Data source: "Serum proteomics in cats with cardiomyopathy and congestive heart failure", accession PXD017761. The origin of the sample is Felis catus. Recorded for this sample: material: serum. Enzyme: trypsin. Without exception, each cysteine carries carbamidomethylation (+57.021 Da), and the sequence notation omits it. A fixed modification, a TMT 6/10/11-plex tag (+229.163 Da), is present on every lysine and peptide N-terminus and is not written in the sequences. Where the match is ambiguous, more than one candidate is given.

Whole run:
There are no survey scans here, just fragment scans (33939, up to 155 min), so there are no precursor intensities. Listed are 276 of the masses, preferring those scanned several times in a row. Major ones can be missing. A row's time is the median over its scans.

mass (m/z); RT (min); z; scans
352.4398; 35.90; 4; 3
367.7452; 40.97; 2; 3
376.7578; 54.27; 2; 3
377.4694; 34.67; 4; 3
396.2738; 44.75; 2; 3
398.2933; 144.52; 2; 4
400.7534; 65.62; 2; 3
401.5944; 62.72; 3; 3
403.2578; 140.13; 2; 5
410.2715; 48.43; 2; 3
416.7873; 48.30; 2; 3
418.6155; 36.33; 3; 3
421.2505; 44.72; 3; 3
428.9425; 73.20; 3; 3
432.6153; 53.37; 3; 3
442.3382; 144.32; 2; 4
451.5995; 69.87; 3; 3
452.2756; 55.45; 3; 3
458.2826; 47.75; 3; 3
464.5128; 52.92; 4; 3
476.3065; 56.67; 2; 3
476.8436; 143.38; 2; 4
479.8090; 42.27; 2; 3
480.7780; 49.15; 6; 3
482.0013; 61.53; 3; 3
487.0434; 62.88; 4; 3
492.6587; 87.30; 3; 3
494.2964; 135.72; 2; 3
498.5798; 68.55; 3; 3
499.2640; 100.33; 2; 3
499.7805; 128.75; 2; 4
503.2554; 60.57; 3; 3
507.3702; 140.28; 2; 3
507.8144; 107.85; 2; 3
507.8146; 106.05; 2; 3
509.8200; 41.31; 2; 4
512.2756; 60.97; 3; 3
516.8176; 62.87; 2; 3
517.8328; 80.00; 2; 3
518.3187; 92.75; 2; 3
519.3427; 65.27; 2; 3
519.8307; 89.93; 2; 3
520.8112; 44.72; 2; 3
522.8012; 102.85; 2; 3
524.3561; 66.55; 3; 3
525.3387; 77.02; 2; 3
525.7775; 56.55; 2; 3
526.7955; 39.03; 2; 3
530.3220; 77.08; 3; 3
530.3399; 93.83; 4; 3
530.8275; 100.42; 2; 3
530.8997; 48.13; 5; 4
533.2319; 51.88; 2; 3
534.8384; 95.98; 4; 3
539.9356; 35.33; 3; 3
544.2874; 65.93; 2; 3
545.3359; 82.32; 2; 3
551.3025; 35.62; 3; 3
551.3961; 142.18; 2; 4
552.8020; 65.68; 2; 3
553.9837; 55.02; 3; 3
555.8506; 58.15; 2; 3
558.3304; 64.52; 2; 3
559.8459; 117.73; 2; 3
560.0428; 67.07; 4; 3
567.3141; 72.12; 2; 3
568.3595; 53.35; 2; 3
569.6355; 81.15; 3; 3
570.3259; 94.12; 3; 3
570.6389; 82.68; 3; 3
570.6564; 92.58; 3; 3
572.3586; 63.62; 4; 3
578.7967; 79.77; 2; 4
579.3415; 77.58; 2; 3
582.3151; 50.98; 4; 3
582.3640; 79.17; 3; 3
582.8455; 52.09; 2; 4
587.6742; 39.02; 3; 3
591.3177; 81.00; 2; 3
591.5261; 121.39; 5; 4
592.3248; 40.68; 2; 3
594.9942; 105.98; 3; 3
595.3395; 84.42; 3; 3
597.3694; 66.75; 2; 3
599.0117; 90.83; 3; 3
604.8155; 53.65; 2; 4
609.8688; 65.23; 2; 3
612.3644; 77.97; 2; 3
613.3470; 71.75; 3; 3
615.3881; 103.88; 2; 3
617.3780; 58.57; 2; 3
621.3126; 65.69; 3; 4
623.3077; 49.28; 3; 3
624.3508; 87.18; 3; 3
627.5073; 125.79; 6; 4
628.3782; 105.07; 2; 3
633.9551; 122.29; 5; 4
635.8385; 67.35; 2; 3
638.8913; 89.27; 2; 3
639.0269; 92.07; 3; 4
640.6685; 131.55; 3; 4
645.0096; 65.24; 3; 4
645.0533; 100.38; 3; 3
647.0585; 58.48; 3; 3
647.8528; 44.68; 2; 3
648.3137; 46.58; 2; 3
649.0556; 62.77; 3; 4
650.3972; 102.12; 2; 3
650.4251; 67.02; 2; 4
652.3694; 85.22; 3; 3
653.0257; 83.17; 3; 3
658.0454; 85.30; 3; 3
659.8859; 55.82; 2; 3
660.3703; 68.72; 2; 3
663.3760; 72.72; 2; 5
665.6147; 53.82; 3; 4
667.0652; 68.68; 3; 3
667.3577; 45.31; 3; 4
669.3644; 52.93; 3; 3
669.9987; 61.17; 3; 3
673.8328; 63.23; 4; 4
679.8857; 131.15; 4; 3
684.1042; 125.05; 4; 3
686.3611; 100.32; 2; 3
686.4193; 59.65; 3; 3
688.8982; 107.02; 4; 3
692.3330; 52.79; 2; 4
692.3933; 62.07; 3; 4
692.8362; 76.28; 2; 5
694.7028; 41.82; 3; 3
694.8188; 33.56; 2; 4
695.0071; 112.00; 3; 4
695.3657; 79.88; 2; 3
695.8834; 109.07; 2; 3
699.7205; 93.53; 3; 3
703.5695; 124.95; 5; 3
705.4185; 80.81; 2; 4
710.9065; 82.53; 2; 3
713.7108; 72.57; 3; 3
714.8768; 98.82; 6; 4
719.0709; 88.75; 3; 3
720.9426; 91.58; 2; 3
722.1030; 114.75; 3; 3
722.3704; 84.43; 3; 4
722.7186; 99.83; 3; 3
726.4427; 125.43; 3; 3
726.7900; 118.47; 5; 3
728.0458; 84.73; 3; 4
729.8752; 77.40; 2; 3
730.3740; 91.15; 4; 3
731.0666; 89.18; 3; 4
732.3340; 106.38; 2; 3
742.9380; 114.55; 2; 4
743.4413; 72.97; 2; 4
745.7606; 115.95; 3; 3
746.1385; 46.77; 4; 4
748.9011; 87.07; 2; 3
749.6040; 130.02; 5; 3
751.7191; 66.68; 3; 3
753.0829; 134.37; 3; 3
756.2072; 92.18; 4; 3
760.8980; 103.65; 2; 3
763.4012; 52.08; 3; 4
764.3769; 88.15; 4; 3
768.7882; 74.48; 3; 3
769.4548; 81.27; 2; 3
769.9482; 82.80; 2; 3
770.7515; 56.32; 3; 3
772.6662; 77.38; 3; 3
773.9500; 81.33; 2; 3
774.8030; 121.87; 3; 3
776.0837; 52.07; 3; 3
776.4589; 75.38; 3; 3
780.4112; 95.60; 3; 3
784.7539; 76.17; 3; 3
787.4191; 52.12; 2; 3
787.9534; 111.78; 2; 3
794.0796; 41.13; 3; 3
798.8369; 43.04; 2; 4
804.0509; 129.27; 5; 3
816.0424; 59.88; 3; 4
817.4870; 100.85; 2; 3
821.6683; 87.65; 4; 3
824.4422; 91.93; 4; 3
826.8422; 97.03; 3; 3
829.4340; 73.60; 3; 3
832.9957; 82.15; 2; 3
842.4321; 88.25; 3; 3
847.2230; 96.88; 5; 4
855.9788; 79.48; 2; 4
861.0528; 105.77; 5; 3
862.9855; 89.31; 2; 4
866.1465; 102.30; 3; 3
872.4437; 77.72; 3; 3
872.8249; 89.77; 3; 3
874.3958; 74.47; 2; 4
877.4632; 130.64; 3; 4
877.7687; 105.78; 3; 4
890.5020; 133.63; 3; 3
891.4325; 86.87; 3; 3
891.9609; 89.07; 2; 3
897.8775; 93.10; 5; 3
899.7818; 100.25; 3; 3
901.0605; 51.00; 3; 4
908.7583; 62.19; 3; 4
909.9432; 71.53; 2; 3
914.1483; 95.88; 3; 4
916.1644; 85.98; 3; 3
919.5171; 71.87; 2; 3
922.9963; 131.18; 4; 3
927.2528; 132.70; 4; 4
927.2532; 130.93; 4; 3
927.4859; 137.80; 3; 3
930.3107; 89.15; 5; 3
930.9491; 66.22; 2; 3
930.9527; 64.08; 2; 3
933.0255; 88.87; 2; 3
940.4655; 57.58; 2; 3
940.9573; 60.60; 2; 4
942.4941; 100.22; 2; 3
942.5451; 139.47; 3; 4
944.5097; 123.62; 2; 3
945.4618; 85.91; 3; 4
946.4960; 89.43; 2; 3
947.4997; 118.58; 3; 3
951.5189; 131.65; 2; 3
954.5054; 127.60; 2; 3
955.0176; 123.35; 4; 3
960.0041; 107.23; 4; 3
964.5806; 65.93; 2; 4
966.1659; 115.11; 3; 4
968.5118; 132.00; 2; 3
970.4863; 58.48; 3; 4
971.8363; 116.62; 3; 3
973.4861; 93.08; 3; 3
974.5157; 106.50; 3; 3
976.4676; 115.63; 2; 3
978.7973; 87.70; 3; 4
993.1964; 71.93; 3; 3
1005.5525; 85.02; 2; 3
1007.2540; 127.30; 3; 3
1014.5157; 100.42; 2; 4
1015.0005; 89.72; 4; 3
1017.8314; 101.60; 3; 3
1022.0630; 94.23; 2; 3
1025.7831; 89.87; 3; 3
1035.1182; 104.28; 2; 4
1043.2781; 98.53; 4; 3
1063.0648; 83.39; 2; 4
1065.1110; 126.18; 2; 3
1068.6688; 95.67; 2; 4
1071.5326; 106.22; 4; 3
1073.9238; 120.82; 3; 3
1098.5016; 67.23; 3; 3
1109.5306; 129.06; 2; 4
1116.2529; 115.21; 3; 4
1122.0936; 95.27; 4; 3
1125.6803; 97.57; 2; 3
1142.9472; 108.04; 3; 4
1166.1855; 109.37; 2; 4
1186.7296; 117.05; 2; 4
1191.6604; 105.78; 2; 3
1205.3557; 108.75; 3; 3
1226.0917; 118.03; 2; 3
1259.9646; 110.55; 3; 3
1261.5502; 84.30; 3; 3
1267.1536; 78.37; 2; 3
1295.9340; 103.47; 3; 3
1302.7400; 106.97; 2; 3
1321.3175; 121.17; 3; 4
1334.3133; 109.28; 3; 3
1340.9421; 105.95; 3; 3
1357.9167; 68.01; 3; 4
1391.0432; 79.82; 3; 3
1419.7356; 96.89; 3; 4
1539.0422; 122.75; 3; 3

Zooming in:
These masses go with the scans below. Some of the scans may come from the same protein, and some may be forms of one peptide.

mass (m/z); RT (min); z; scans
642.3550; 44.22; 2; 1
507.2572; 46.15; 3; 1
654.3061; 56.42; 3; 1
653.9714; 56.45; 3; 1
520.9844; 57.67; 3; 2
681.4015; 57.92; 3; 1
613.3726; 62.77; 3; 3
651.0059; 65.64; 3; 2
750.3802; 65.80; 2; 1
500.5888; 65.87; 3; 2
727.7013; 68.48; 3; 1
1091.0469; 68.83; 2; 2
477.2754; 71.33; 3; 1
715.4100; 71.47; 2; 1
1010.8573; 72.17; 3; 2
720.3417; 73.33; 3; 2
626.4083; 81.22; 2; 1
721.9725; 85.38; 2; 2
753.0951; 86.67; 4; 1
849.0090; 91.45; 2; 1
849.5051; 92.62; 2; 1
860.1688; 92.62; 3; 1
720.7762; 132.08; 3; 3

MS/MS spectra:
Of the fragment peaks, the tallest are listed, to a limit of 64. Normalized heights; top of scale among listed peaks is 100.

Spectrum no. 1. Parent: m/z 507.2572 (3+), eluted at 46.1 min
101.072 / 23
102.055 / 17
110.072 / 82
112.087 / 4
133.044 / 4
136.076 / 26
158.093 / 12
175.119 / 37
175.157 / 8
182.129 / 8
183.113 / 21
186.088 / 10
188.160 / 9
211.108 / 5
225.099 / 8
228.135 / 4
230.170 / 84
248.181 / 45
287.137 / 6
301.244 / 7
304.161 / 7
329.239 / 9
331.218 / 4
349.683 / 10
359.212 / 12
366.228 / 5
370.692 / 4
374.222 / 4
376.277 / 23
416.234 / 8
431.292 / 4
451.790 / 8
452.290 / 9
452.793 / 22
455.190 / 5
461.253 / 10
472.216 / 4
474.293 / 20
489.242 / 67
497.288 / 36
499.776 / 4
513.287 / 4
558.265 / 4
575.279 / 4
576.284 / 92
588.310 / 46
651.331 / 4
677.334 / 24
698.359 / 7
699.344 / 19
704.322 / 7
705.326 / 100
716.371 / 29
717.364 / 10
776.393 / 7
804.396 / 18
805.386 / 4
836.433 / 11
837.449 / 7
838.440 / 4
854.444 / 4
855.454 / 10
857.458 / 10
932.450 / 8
Interpretation: SGSDEVQVGQER, probability 99%
Labelled peaks:
ion	m/z
Q immonium	101.072
E immonium	102.055
R-NH3 immonium	112.087
y1-NH3	158.093
y1	175.119
internal GQ	186.088
internal VQ	228.135
cleaved tag	230.170
y2-NH3	287.137
y2	304.161
y6-H2O++	349.683
b2	374.222
b3	461.253
y4-NH3	472.216
y4	489.242
b4	576.284
y5	588.310
a5	677.334
y6-H2O	698.359
y6-NH3	699.344
b5	705.326
y6	716.371
b6	804.396
b7	932.450

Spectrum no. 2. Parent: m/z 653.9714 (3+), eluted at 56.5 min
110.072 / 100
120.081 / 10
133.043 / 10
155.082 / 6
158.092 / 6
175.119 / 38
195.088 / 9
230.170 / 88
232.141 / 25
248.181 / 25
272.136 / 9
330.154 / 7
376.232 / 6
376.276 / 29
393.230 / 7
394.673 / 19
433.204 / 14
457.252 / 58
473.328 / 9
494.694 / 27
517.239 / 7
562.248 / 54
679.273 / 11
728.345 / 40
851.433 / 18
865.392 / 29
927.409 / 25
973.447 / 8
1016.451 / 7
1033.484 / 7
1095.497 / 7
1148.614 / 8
Interpretation: DCGPPGNPAHGYFEGR, probability 90%
Labelled peaks:
ion	m/z
H immonium	110.072
F immonium	120.081
C(cam) immonium	133.043
internal GP	155.082
y1-NH3	158.092
y1	175.119
internal HG	195.088
cleaved tag	230.170
y2	232.141
y7++	433.204
y9++	517.239
b3	562.248
y6	728.345
y7	865.392
b7	927.409
y9-NH3	1016.451
y9	1033.484
b9	1095.497

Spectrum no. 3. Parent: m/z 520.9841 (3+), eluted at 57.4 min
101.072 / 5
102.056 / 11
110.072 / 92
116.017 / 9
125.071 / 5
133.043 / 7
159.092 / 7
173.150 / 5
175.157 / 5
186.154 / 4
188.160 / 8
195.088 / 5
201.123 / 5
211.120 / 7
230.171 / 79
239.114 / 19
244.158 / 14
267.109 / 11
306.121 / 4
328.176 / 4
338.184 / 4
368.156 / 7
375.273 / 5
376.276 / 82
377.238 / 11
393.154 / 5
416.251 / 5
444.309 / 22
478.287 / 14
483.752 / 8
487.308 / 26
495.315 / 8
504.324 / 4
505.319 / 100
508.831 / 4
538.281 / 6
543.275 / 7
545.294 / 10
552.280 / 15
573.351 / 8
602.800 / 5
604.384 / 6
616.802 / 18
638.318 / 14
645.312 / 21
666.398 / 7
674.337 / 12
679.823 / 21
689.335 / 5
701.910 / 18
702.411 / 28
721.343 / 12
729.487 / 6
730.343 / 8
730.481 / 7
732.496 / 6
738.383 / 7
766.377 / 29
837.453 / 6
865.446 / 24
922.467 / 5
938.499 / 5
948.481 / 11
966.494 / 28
Interpretation: WEEPGKK, probability 95%
Labelled peaks:
ion	m/z
E immonium	102.056
W immonium	159.092
cleaved tag	230.171
y1	376.276
b1	416.251
y4++	444.309
y5++	508.831
b2	545.294
y6++	573.351
b3	674.337
Another precursor seems to contribute: FTCQVTHEGSTVEK/4 at m/z 521.03, with b2 478.287, y2 505.319, y3 604.384, b3 638.318, b4 766.377, b5 865.446, b6 966.494

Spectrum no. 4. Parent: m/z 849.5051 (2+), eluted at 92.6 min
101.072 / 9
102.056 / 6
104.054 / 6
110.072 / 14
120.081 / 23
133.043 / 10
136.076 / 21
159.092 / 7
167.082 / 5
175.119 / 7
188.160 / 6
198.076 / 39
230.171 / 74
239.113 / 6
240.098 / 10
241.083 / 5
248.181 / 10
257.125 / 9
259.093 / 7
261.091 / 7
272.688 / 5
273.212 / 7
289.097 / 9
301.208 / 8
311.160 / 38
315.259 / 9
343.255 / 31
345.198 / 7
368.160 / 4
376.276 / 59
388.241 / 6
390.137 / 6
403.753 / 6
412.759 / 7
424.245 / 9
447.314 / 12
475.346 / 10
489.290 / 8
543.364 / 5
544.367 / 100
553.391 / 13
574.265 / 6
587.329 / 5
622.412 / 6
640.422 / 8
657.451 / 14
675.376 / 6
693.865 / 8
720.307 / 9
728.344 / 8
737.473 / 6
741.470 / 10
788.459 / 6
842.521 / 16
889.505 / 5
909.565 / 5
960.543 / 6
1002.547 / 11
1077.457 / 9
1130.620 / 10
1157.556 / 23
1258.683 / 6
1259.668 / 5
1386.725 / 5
Interpretation: ASTWLTAYVVK as its M+1 isotope, probability 99%
Labelled peaks:
ion	m/z
Y immonium	136.076
W immonium	159.092
cleaved tag	230.171
a1	273.212
b1	301.208
y1	376.276
b2	388.241
y2	475.346
b3	489.290
b4	675.376
y4	737.473
b5	788.459
b6	889.505
y6	909.565
b7	960.543

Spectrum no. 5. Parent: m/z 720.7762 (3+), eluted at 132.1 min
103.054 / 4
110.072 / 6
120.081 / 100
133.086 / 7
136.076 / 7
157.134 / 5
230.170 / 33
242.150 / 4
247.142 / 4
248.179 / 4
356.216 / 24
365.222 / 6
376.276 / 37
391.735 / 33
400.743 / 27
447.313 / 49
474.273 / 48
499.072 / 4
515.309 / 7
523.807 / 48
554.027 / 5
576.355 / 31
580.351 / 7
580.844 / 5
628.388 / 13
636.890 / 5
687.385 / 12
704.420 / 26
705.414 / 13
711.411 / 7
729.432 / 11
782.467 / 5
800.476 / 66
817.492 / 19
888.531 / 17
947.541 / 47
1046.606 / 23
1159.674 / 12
Interpretation: DVALTAFVLIALQEAK, probability 99%
Labelled peaks:
ion	m/z
F immonium	120.081
cleaved tag	230.170
internal LQ	242.150
internal FV	247.142
y1	376.276
y5-NH3++	400.743
y2	447.313
b3	515.309
y3	576.355
b4	628.388
y4-NH3	687.385
y4	704.420
b5-H2O	711.411
b5	729.432
b6-H2O	782.467
b6	800.476
y5	817.492
y6	888.531
b7	947.541
b8	1046.606
b9	1159.674

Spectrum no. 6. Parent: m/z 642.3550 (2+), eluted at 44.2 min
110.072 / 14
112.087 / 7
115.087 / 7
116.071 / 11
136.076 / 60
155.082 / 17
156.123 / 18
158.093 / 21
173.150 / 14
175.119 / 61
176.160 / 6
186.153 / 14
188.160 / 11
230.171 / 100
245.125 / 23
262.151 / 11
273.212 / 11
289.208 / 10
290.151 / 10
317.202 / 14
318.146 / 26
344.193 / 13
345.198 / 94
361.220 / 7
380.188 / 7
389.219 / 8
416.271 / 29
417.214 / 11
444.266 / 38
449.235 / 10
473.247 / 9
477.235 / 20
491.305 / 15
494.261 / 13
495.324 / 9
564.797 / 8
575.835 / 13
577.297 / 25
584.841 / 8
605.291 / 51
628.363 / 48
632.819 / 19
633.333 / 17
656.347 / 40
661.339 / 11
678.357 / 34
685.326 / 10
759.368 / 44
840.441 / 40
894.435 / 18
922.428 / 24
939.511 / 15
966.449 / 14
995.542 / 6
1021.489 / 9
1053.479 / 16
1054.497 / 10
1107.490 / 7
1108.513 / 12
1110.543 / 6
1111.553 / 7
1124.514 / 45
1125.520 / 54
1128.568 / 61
Interpretation: DVPDHKD, probability 95%
Labelled peaks:
ion	m/z
H immonium	110.072
cleaved tag	230.171
a1	317.202
b1	345.198
a2	416.271
b2	444.266
y2	491.305
b6++	575.835
y3	628.363
b4	656.347
y5	840.441
y6	939.511

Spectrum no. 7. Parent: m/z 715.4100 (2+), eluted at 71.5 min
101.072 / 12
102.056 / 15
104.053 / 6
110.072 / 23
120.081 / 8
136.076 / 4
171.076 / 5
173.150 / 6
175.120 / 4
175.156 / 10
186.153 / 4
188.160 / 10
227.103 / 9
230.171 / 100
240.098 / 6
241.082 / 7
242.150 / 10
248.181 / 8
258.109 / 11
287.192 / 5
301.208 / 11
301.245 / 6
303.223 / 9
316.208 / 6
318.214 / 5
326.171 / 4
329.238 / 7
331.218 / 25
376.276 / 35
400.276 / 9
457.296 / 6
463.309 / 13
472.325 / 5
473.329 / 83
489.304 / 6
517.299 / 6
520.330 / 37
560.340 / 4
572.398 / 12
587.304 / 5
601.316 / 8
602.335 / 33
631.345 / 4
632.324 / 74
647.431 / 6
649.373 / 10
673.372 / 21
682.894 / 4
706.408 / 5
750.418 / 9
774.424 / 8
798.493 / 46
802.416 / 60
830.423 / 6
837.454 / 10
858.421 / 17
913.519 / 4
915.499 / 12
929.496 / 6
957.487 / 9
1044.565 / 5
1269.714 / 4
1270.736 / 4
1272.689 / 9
Interpretation: TWDPEVPK, probability 99%
Labelled peaks:
ion	m/z
E immonium	102.056
cleaved tag	230.171
a1	303.223
internal PEV	326.171
b1	331.218
y1	376.276
y2	473.329
a2	489.304
b2	517.299
y3	572.398
b3	632.324
p-H2O++	706.408
y5	798.493
a5	830.423
b5	858.421
y6	913.519
a6	929.496
b6	957.487

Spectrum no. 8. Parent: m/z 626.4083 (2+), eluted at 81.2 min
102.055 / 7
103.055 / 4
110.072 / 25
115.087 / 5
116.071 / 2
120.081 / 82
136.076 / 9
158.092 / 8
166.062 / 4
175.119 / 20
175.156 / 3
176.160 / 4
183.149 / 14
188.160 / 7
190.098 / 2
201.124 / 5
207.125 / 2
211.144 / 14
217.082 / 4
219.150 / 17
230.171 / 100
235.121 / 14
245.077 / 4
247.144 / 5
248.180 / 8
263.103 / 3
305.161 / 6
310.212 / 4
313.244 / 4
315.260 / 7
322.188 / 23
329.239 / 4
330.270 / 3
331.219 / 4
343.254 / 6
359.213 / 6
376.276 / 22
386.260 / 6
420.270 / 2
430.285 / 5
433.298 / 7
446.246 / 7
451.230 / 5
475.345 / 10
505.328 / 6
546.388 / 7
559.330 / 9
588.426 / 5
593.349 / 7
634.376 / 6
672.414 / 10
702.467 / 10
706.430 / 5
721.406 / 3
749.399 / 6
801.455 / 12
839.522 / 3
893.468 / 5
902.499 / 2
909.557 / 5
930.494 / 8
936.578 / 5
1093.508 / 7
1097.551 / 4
Interpretation: ISYIIGK, probability 90%
Labelled peaks:
ion	m/z
Y immonium	136.076
cleaved tag	230.171
a1	315.260
b1	343.254
y1	376.276
b2	430.285
y2	433.298
y3	546.388
b3	593.349
b4	706.430
y6	909.557
Another precursor seems to contribute: ESLLEEFR/2 at m/z 626.34, with y1 175.119, y2 322.188, b2 446.246, y3 451.230, b3 559.330, b4 672.414, b5 801.455, y7 893.468, b6 930.494

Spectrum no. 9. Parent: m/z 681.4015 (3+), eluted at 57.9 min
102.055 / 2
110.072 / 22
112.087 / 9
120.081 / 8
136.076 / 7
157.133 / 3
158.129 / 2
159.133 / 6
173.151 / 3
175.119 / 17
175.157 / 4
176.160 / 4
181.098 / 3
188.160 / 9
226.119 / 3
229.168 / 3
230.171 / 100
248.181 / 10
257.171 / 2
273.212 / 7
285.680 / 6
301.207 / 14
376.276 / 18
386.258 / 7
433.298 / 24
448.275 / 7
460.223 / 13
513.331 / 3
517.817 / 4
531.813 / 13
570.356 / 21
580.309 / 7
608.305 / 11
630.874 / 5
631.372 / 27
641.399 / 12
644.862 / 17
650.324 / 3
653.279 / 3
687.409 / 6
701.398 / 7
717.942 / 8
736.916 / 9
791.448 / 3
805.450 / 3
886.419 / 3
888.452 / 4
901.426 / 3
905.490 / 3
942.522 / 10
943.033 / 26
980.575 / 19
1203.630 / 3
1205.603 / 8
Interpretation: AFCPKPEIAHGK, probability 99%
Labelled peaks:
ion	m/z
E immonium	102.055
H immonium	110.072
F immonium	120.081
cleaved tag	230.171
a1	273.212
y3++	285.680
b1	301.207
y1	376.276
y2	433.298
b2	448.275
b5++	531.813
y3	570.356
a3	580.309
b3	608.305
y4	641.399
b7++	644.862
b8++	701.398
y9++	717.942
b9++	736.916
b10++	805.450
y7	980.575

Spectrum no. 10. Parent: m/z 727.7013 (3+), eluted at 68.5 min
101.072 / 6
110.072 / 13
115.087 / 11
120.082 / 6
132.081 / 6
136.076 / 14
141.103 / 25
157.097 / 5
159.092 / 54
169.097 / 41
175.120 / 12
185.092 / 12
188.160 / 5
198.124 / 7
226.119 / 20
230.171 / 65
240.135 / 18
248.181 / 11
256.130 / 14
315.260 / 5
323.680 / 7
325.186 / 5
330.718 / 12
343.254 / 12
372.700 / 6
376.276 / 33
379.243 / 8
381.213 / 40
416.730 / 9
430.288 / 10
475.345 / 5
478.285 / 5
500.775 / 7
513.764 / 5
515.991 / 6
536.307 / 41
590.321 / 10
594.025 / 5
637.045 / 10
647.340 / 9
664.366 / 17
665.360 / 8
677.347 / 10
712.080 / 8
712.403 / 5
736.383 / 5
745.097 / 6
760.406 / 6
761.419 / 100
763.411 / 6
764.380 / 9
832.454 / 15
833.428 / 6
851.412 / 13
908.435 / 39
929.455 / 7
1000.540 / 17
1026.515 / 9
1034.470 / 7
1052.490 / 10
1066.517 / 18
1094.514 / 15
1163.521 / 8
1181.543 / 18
Interpretation: LSCSSSGWSPAAPQCK, probability 99%
Labelled peaks:
ion	m/z
Q immonium	101.072
internal PA-CO	141.103
internal SP-CO	157.097
W immonium	159.092
internal PA	169.097
internal SP	185.092
internal PQ-CO	198.124
internal PQ	226.119
cleaved tag	230.171
internal PAA	240.135
internal SPA	256.130
a1	315.260
b1	343.254
y4-NH3++	372.700
y1	376.276
y4++	381.213
y5++	416.730
b2	430.288
y7++	500.775
y2	536.307
b3	590.321
y3-NH3	647.340
y3	664.366
b4	677.347
a5	736.383
y4	761.419
b5	764.380
y5	832.454
b6	851.412
b7	908.435
y7	1000.540
a8	1066.517
b8	1094.514
b9-H2O	1163.521
b9	1181.543

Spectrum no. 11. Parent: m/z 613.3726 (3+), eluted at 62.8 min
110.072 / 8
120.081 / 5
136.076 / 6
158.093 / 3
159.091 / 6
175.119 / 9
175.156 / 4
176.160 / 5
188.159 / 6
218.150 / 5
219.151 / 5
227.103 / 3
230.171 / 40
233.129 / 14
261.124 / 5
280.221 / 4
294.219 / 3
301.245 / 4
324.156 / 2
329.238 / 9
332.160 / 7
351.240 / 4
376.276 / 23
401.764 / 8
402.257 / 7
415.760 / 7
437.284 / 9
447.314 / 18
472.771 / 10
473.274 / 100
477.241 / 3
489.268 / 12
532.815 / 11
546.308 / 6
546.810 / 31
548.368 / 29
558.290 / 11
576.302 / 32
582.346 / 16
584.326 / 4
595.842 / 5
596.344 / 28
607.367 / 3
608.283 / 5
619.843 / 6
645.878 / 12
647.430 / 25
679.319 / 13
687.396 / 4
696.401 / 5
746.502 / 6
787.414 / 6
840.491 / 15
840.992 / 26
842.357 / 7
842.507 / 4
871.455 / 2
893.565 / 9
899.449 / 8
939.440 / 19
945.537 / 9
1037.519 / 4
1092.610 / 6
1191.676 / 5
Interpretation: KNEDFVVTAK, probability 99%
Labelled peaks:
ion	m/z
F immonium	120.081
cleaved tag	230.171
b1++	294.219
b2++	351.240
y1	376.276
b3++	415.760
y2	447.314
b4++	473.274
b5++	546.810
y3	548.368
b6++	596.344
p-H2O+++	607.367
b7++	645.878
y4	647.430
b8-H2O++	687.396
b8++	696.401
y5	746.502
y6	893.565
b4	945.537
b5	1092.610
b6	1191.676

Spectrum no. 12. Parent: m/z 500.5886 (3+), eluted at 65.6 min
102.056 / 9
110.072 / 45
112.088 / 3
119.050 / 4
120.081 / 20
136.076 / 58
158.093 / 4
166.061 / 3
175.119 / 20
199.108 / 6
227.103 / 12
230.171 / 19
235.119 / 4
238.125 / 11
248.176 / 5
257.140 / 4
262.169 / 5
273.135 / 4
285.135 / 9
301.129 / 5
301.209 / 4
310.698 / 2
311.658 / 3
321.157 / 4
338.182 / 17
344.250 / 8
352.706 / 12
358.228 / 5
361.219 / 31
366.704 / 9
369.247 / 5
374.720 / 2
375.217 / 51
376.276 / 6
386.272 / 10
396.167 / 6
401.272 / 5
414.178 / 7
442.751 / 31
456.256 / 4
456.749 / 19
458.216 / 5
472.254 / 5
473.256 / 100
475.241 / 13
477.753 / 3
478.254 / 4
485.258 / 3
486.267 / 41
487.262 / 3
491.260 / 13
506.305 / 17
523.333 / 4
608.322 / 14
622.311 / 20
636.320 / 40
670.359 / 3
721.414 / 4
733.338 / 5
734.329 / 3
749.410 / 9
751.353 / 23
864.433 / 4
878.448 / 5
Interpretation: AGDYIEFHYR, probability 99%
Labelled peaks:
ion	m/z
E immonium	102.056
H immonium	110.072
R-NH3 immonium	112.088
F immonium	120.081
Y immonium	136.076
y1-NH3	158.093
y1	175.119
cleaved tag	230.171
y3++	238.125
internal FH-CO	257.140
internal HY-CO	273.135
internal FH	285.135
internal HY	301.129
b1	301.209
y4++	311.658
y2-NH3	321.157
y2	338.182
b2	358.228
internal EFH-H2O	396.167
internal EFH	414.178
y3-NH3	458.216
b3	473.256
y3	475.241
a4	608.322
y4	622.311
b4	636.320
a5	721.414
y5-H2O	733.338
y5-NH3	734.329
b5	749.410
y5	751.353
y6	864.433
b6	878.448

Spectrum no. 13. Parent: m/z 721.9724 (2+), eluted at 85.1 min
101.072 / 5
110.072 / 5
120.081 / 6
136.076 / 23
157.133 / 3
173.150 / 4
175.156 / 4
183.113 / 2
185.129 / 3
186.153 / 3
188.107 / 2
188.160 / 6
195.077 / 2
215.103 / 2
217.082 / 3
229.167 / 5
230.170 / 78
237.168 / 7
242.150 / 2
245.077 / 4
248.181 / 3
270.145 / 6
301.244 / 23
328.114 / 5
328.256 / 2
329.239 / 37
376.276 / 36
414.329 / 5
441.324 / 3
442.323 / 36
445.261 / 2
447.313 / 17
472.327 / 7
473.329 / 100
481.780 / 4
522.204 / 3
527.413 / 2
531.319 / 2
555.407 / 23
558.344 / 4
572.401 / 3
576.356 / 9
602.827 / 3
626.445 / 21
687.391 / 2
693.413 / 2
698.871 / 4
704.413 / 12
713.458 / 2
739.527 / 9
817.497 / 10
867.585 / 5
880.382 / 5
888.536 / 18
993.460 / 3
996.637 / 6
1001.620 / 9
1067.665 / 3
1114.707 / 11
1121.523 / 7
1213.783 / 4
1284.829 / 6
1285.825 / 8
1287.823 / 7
Relative to scan 5, the neutral mass is about 717.38 Da lighter. Shared peaks include scan 5's y1, y2, y3, y4, y5 and y6. Moved by the same mass: scan 5's b8 to 329.239 (b1 here).
Interpretation: VLIALQEAK, probability 99%
Labelled peaks:
ion	m/z
Q immonium	101.072
internal IA-CO	157.133
internal IA	185.129
cleaved tag	230.170
internal LQ	242.150
a1	301.244
b1	329.239
y1	376.276
a2	414.329
b2	442.323
y2	447.313
a3	527.413
b3	555.407
y3-H2O	558.344
y3	576.356
b4	626.445
y4-NH3	687.391
y4	704.413
p-NH3++	713.458
b5	739.527
y5	817.497
b6	867.585
y6	888.536
b7	996.637
y7	1001.620
b8	1067.665
y8	1114.707

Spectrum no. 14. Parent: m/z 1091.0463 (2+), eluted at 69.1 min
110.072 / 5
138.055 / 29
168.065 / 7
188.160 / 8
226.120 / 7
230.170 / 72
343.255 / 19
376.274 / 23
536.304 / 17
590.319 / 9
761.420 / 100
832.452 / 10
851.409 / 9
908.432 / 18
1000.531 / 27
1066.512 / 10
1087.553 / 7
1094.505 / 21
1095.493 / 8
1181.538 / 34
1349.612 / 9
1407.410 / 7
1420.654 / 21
The same neutral mass as scan 10, in a different charge state. Shared peaks include scan 10's b7, b8, b9, y1, y2, y4, y5 and y7.
Interpretation: LSCSSSGWSPAAPQCK, probability 99%
Labelled peaks:
ion	m/z
cleaved tag	230.170
b1	343.255
y1	376.274
y2	536.304
b3	590.319
y4	761.420
y5	832.452
b6	851.409
b7	908.432
y7	1000.531
a8	1066.512
y8	1087.553
b8	1094.505
b9	1181.538
b11	1349.612
b12	1420.654

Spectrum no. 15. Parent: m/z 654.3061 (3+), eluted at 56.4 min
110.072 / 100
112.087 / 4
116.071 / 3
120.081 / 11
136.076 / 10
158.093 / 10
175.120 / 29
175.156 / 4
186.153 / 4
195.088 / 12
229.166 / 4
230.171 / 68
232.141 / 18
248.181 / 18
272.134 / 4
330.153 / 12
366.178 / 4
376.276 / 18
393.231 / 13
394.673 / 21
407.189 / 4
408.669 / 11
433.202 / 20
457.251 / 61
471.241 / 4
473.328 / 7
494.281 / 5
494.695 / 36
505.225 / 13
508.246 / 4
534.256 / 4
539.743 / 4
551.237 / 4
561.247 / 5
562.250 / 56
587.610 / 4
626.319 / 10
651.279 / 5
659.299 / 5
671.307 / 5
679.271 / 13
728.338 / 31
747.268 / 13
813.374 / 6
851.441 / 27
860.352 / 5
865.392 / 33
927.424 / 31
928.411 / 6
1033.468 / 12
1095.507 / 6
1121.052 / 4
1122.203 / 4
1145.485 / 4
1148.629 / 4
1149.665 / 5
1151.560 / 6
Interpretation: DCGPPGNPAHGYFEGR as its M+1 isotope, probability 99%
Labelled peaks:
ion	m/z
H immonium	110.072
R-NH3 immonium	112.087
F immonium	120.081
Y immonium	136.076
y1-NH3	158.093
y1	175.120
internal HG	195.088
cleaved tag	230.171
y2	232.141
internal PPGN	366.178
y7++	433.202
b2	505.225
y4	508.246
a3	534.256
b3	562.250
b4	659.299
y5	671.307
y6	728.338
b6	813.374
y7	865.392
b7	927.424
y9	1033.468
b9	1095.507

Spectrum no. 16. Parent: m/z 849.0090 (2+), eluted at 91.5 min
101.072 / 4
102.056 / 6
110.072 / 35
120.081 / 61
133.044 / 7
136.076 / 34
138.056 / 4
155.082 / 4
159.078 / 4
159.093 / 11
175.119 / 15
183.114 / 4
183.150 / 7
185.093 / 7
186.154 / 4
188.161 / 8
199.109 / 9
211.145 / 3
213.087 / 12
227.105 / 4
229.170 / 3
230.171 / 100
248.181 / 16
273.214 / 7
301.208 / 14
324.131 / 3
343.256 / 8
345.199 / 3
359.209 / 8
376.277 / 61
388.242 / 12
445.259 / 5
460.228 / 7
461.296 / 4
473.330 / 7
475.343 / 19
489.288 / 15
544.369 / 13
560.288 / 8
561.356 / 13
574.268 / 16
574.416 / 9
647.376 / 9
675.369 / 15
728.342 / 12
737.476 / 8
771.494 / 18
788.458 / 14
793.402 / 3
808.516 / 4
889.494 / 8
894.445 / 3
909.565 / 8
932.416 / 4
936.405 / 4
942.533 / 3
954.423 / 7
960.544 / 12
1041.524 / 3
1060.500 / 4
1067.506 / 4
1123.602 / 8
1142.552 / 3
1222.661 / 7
Interpretation: ASTWLTAYVVK, probability 99%
Labelled peaks:
ion	m/z
Y immonium	136.076
W immonium	159.093
cleaved tag	230.171
a1	273.214
b1	301.208
y1	376.277
b2	388.242
a3	461.296
y2	475.343
b3	489.288
y3	574.416
a4	647.376
b4	675.369
y4	737.476
b5	788.458
y5	808.516
b6	889.494
y6	909.565
b7-H2O	942.533
b7	960.544
b8	1123.602
b9	1222.661

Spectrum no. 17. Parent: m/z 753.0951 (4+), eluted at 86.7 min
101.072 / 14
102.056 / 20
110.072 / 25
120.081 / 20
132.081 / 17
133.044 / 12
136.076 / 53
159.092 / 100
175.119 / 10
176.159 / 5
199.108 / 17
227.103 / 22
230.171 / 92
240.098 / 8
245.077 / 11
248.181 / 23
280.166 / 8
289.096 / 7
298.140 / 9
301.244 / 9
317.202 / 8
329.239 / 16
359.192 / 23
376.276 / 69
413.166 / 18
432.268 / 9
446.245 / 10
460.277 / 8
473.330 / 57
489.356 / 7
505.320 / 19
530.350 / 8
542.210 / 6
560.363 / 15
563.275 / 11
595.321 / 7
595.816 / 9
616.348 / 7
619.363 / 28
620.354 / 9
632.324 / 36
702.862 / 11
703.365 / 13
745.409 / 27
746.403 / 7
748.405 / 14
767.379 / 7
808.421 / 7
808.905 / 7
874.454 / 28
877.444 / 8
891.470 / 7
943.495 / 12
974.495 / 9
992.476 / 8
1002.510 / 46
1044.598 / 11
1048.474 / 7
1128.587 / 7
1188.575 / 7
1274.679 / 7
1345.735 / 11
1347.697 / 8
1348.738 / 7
Interpretation: DTWLEQWPEADECQDEENEK, probability 99%
Labelled peaks:
ion	m/z
Q immonium	101.072
E immonium	102.056
C(cam) immonium	133.044
W immonium	159.092
cleaved tag	230.171
internal PEA	298.140
a1	317.202
y1	376.276
internal PEAD	413.166
b2	446.245
y2	505.320
internal PEADE	542.210
y3	619.363
b3	632.324
b4	745.409
y4	748.405
b5	874.454
y5	877.444
y6	992.476
b6	1002.510

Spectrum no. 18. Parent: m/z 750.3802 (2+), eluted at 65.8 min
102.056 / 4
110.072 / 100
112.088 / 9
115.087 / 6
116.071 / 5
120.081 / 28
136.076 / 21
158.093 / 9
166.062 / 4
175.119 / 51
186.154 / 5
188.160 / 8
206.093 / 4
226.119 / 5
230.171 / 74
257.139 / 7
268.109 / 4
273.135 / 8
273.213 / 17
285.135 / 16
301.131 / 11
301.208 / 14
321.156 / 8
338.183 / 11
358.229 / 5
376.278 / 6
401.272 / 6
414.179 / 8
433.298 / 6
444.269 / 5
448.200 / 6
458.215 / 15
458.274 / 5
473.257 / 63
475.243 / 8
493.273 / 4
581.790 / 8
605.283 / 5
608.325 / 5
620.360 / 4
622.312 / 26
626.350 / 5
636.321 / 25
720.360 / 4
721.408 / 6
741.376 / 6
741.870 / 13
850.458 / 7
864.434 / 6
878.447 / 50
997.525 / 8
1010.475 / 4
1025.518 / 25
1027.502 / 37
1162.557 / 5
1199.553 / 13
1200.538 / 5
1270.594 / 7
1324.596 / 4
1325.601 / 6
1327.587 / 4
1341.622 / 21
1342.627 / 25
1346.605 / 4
Same neutral mass as scan 12, at another charge and at about the same time. The peaks in common include that scan's b3, b4, b6, y1, y2, y3, y4 and y6.
Interpretation: AGDYIEFHYR, probability 99%
Labelled peaks:
ion	m/z
E immonium	102.056
H immonium	110.072
R-NH3 immonium	112.088
F immonium	120.081
Y immonium	136.076
y1-NH3	158.093
y1	175.119
cleaved tag	230.171
internal FH-CO	257.139
internal HY-CO	273.135
a1	273.213
internal FH	285.135
internal HY	301.131
b1	301.208
y2-NH3	321.156
y2	338.183
b2	358.229
internal EFH	414.179
internal FHY	448.200
y3-NH3	458.215
b3	473.257
y3	475.243
b8++	581.790
y4-NH3	605.283
a4	608.325
y4	622.312
b4	636.321
p-H2O++	741.376
p-NH3++	741.870
a6	850.458
y6	864.434
b6	878.447
a7	997.525
y7-NH3	1010.475
b7	1025.518
y7	1027.502
y9	1199.553

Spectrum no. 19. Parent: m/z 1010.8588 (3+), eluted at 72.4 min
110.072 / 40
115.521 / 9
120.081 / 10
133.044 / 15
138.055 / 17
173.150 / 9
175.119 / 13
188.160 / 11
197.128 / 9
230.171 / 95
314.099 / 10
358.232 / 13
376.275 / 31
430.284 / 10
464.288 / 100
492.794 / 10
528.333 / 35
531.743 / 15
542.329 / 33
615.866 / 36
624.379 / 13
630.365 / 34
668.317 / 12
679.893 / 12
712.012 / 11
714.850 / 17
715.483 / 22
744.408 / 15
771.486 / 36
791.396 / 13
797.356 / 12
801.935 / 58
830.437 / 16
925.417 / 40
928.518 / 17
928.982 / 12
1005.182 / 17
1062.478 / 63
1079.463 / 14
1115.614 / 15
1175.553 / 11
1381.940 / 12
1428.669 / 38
Interpretation: QKPDGVFQEDGPVIHQEMTGGFR, probability 99%
Labelled peaks:
ion	m/z
H immonium	110.072
F immonium	120.081
y1	175.119
internal PV	197.128
cleaved tag	230.171
b1	358.232
b4++	464.288
b5++	492.794
y9++	531.743
b6++	542.329
b7++	615.866
y6	668.317
b8++	679.893
y13++	714.850
b2	715.483
b9++	744.408
y7	797.356
b10++	801.935
b11++	830.437
y8	925.417
p-NH3+++	1005.182
y9	1062.478
y10	1175.553

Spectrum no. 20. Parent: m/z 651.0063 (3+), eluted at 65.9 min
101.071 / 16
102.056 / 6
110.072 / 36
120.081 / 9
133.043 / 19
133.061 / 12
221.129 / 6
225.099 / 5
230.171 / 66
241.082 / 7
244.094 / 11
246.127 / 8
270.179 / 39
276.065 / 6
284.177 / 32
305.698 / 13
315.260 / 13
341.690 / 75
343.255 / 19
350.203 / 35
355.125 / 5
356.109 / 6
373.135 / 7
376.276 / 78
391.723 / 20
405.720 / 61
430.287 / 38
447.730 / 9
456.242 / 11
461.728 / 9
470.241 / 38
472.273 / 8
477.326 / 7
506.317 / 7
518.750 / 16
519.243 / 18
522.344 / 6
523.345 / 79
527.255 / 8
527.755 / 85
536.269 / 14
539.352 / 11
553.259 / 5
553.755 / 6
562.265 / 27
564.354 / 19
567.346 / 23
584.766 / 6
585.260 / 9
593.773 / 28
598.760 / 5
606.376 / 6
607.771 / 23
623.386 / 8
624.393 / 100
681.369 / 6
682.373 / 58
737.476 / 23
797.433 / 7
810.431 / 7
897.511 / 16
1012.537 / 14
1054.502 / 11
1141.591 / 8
Interpretation: ISHDQEDCLTFK, probability 99%
Labelled peaks:
ion	m/z
Q immonium	101.071
E immonium	102.056
H immonium	110.072
F immonium	120.081
C(cam) immonium	133.043
internal SH	225.099
cleaved tag	230.171
internal DQ	244.094
internal DC	276.065
b3++	284.177
a1	315.260
b4++	341.690
b1	343.255
internal DQE-H2O	355.125
internal DQE	373.135
y1	376.276
b5++	405.720
b2	430.287
b6-NH3++	461.728
b6++	470.241
y2-NH3	506.317
b7-H2O++	518.750
b7-NH3++	519.243
y2	523.345
b7++	527.755
a3	539.352
b3	567.346
b8-H2O++	598.760
y3-H2O	606.376
b8++	607.771
y3	624.393
b4	682.373
y4	737.476
b5	810.431
y5	897.511
y6	1012.537
b7	1054.502

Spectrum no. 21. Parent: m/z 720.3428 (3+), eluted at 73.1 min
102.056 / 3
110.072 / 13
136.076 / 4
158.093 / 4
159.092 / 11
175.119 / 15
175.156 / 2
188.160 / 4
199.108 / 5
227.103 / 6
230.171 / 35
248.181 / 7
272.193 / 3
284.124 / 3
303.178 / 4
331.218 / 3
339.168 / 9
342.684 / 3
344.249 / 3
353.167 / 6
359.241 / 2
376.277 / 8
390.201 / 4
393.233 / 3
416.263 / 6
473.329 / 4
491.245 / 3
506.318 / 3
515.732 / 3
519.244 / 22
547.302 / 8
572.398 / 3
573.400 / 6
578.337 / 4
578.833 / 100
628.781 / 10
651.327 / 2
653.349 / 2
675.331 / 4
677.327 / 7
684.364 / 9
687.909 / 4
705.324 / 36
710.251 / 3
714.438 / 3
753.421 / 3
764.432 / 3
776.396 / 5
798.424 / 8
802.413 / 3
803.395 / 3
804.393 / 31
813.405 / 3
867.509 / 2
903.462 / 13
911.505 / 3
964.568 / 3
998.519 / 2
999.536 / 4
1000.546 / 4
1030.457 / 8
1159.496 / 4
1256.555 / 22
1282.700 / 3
Interpretation: CEWVVPEGCEHMLAGR, probability 99%
Labelled peaks:
ion	m/z
E immonium	102.056
H immonium	110.072
y1-NH3	158.093
W immonium	159.092
y1	175.119
internal PE-CO	199.108
internal PE	227.103
cleaved tag	230.171
internal PEG	284.124
y3	303.178
y6++	342.684
b1	390.201
y4	416.263
a2	491.245
y9++	515.732
b2	519.244
y5	547.302
y11++	628.781
a3	677.327
y6	684.364
b3	705.324
a4	776.396
b4	804.393
y7	813.405
b5	903.462
y9	1030.457
y10	1159.496
y11	1256.555

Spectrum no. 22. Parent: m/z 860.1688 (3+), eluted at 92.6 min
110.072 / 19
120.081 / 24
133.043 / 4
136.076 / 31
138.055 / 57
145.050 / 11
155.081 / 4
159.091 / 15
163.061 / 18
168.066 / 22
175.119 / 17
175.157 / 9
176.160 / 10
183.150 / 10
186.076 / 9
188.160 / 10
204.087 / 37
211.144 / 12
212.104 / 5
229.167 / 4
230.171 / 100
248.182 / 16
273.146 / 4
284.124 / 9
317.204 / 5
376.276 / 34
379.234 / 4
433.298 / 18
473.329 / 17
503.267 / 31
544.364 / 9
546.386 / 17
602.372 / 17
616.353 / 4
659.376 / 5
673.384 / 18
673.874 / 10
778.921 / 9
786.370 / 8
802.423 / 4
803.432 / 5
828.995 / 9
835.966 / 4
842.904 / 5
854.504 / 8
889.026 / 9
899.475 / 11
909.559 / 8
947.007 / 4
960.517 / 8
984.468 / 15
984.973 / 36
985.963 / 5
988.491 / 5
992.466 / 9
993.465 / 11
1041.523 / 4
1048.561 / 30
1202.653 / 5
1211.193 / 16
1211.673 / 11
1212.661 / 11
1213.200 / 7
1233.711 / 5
Compared with scan 8, the neutral mass is about 1326.68 Da heavier. The peaks in common include that scan's y1, y2, y3 and y6.
Interpretation: SADLWGEKPNISYIIGK, probability 99%
Labelled peaks:
ion	m/z
Y immonium	136.076
W immonium	159.091
cleaved tag	230.171
b1	317.204
y1	376.276
y2	433.298
b3	503.267
y3	546.386
b4	616.353
b8++	673.384
b10++	778.921
b5	802.423
p-NH3+++	854.504
y12++	889.026
y6	909.559
b13++	960.517
b7	988.491

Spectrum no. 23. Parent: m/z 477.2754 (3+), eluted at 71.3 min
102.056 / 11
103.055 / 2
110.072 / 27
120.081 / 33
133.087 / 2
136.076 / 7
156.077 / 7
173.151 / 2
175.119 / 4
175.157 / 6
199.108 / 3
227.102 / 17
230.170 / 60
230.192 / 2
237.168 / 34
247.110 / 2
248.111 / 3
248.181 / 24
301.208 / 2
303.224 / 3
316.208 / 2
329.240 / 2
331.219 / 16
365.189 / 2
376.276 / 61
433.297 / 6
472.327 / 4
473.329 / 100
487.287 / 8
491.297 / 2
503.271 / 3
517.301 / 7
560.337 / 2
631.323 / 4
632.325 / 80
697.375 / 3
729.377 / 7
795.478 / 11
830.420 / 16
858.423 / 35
Same neutral mass as scan 7, in a different charge state and at about the same time. Shared peaks include that scan's b1, b2, b3, b5, y1 and y2.
Interpretation: TWDPEVPK, probability 99%
Labelled peaks:
ion	m/z
E immonium	102.056
internal PE-CO	199.108
internal PE	227.102
cleaved tag	230.170
y2++	237.168
a1	303.224
b1	331.219
y1	376.276
y2	473.329
b2	517.301
b3	632.325
b4	729.377
b5	858.423

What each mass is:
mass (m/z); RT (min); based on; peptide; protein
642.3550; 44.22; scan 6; DVPDHKD; Complement C3 (A0ABI8ASN1)
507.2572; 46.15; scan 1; SGSDEVQVGQER; Complement C3 (A0ABI8ASN1)
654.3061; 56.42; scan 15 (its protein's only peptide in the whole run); DCGPPGNPAHGYFEGR as its M+1 isotope; C4BPB (rests on one peptide)
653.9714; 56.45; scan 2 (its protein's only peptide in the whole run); DCGPPGNPAHGYFEGR; C4BPB (rests on one peptide)
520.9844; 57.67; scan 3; WEEPGKK; Complement C3 (A0ABI8ASN1)
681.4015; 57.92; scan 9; AFCPKPEIAHGK; Sushi domain-containing protein (A0ABI7W889)
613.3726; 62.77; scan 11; KNEDFVVTAK; Complement C3 (A0ABI8ASN1)
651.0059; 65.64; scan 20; ISHDQEDCLTFK; Complement C3 (A0ABI8ASN1)
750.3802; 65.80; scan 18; AGDYIEFHYR; Complement C3 (A0ABI8ASN1)
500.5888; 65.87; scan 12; AGDYIEFHYR; Complement C3 (A0ABI8ASN1)
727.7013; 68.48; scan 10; LSCSSSGWSPAAPQCK; Sushi domain-containing protein (A0ABI7W889)
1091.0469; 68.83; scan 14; LSCSSSGWSPAAPQCK; Sushi domain-containing protein (A0ABI7W889)
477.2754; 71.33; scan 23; TWDPEVPK; Sushi domain-containing protein (A0ABI7W889)
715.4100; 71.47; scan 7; TWDPEVPK; Sushi domain-containing protein (A0ABI7W889)
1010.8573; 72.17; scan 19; QKPDGVFQEDGPVIHQEMTGGFR; Complement C3 (A0ABI8ASN1)
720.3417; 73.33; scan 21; CEWVVPEGCEHMLAGR; Sushi domain-containing protein (A0ABI7W889)
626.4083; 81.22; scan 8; ISYIIGK; Complement C3 (A0ABI8ASN1)
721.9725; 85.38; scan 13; VLIALQEAK; Complement C3 (A0ABI8ASN1)
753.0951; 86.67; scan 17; DTWLEQWPEADECQDEENEK; Complement C3 (A0ABI8ASN1)
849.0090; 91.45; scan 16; ASTWLTAYVVK; Complement C3 (A0ABI8ASN1)
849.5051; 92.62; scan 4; ASTWLTAYVVK as its M+1 isotope; Complement C3 (A0ABI8ASN1)
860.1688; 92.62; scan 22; SADLWGEKPNISYIIGK; Complement C3 (A0ABI8ASN1)
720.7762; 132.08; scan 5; DVALTAFVLIALQEAK; Complement C3 (A0ABI8ASN1)

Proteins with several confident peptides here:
- Scans 1, 3, 4, 5, 6, 8, 11, 12, 13, 16, 17, 18, 19, 20 and 22: 13 peptides of Complement C3 (C3, A0ABI8ASN1). These scans cover residues 1075-1085, 1113-1135, 1141-1156, 1173-1182, 1221-1227, 1363-1369, 1404-1413, 1529-1540, 1649-1660 and 1686-1722 of its 1741 residues.
- Scans 7, 9, 10, 14, 21 and 23: 4 peptides of Sushi domain-containing protein (A0ABI7W889). These scans cover residues 71-98 and 135-158 of its 202 residues.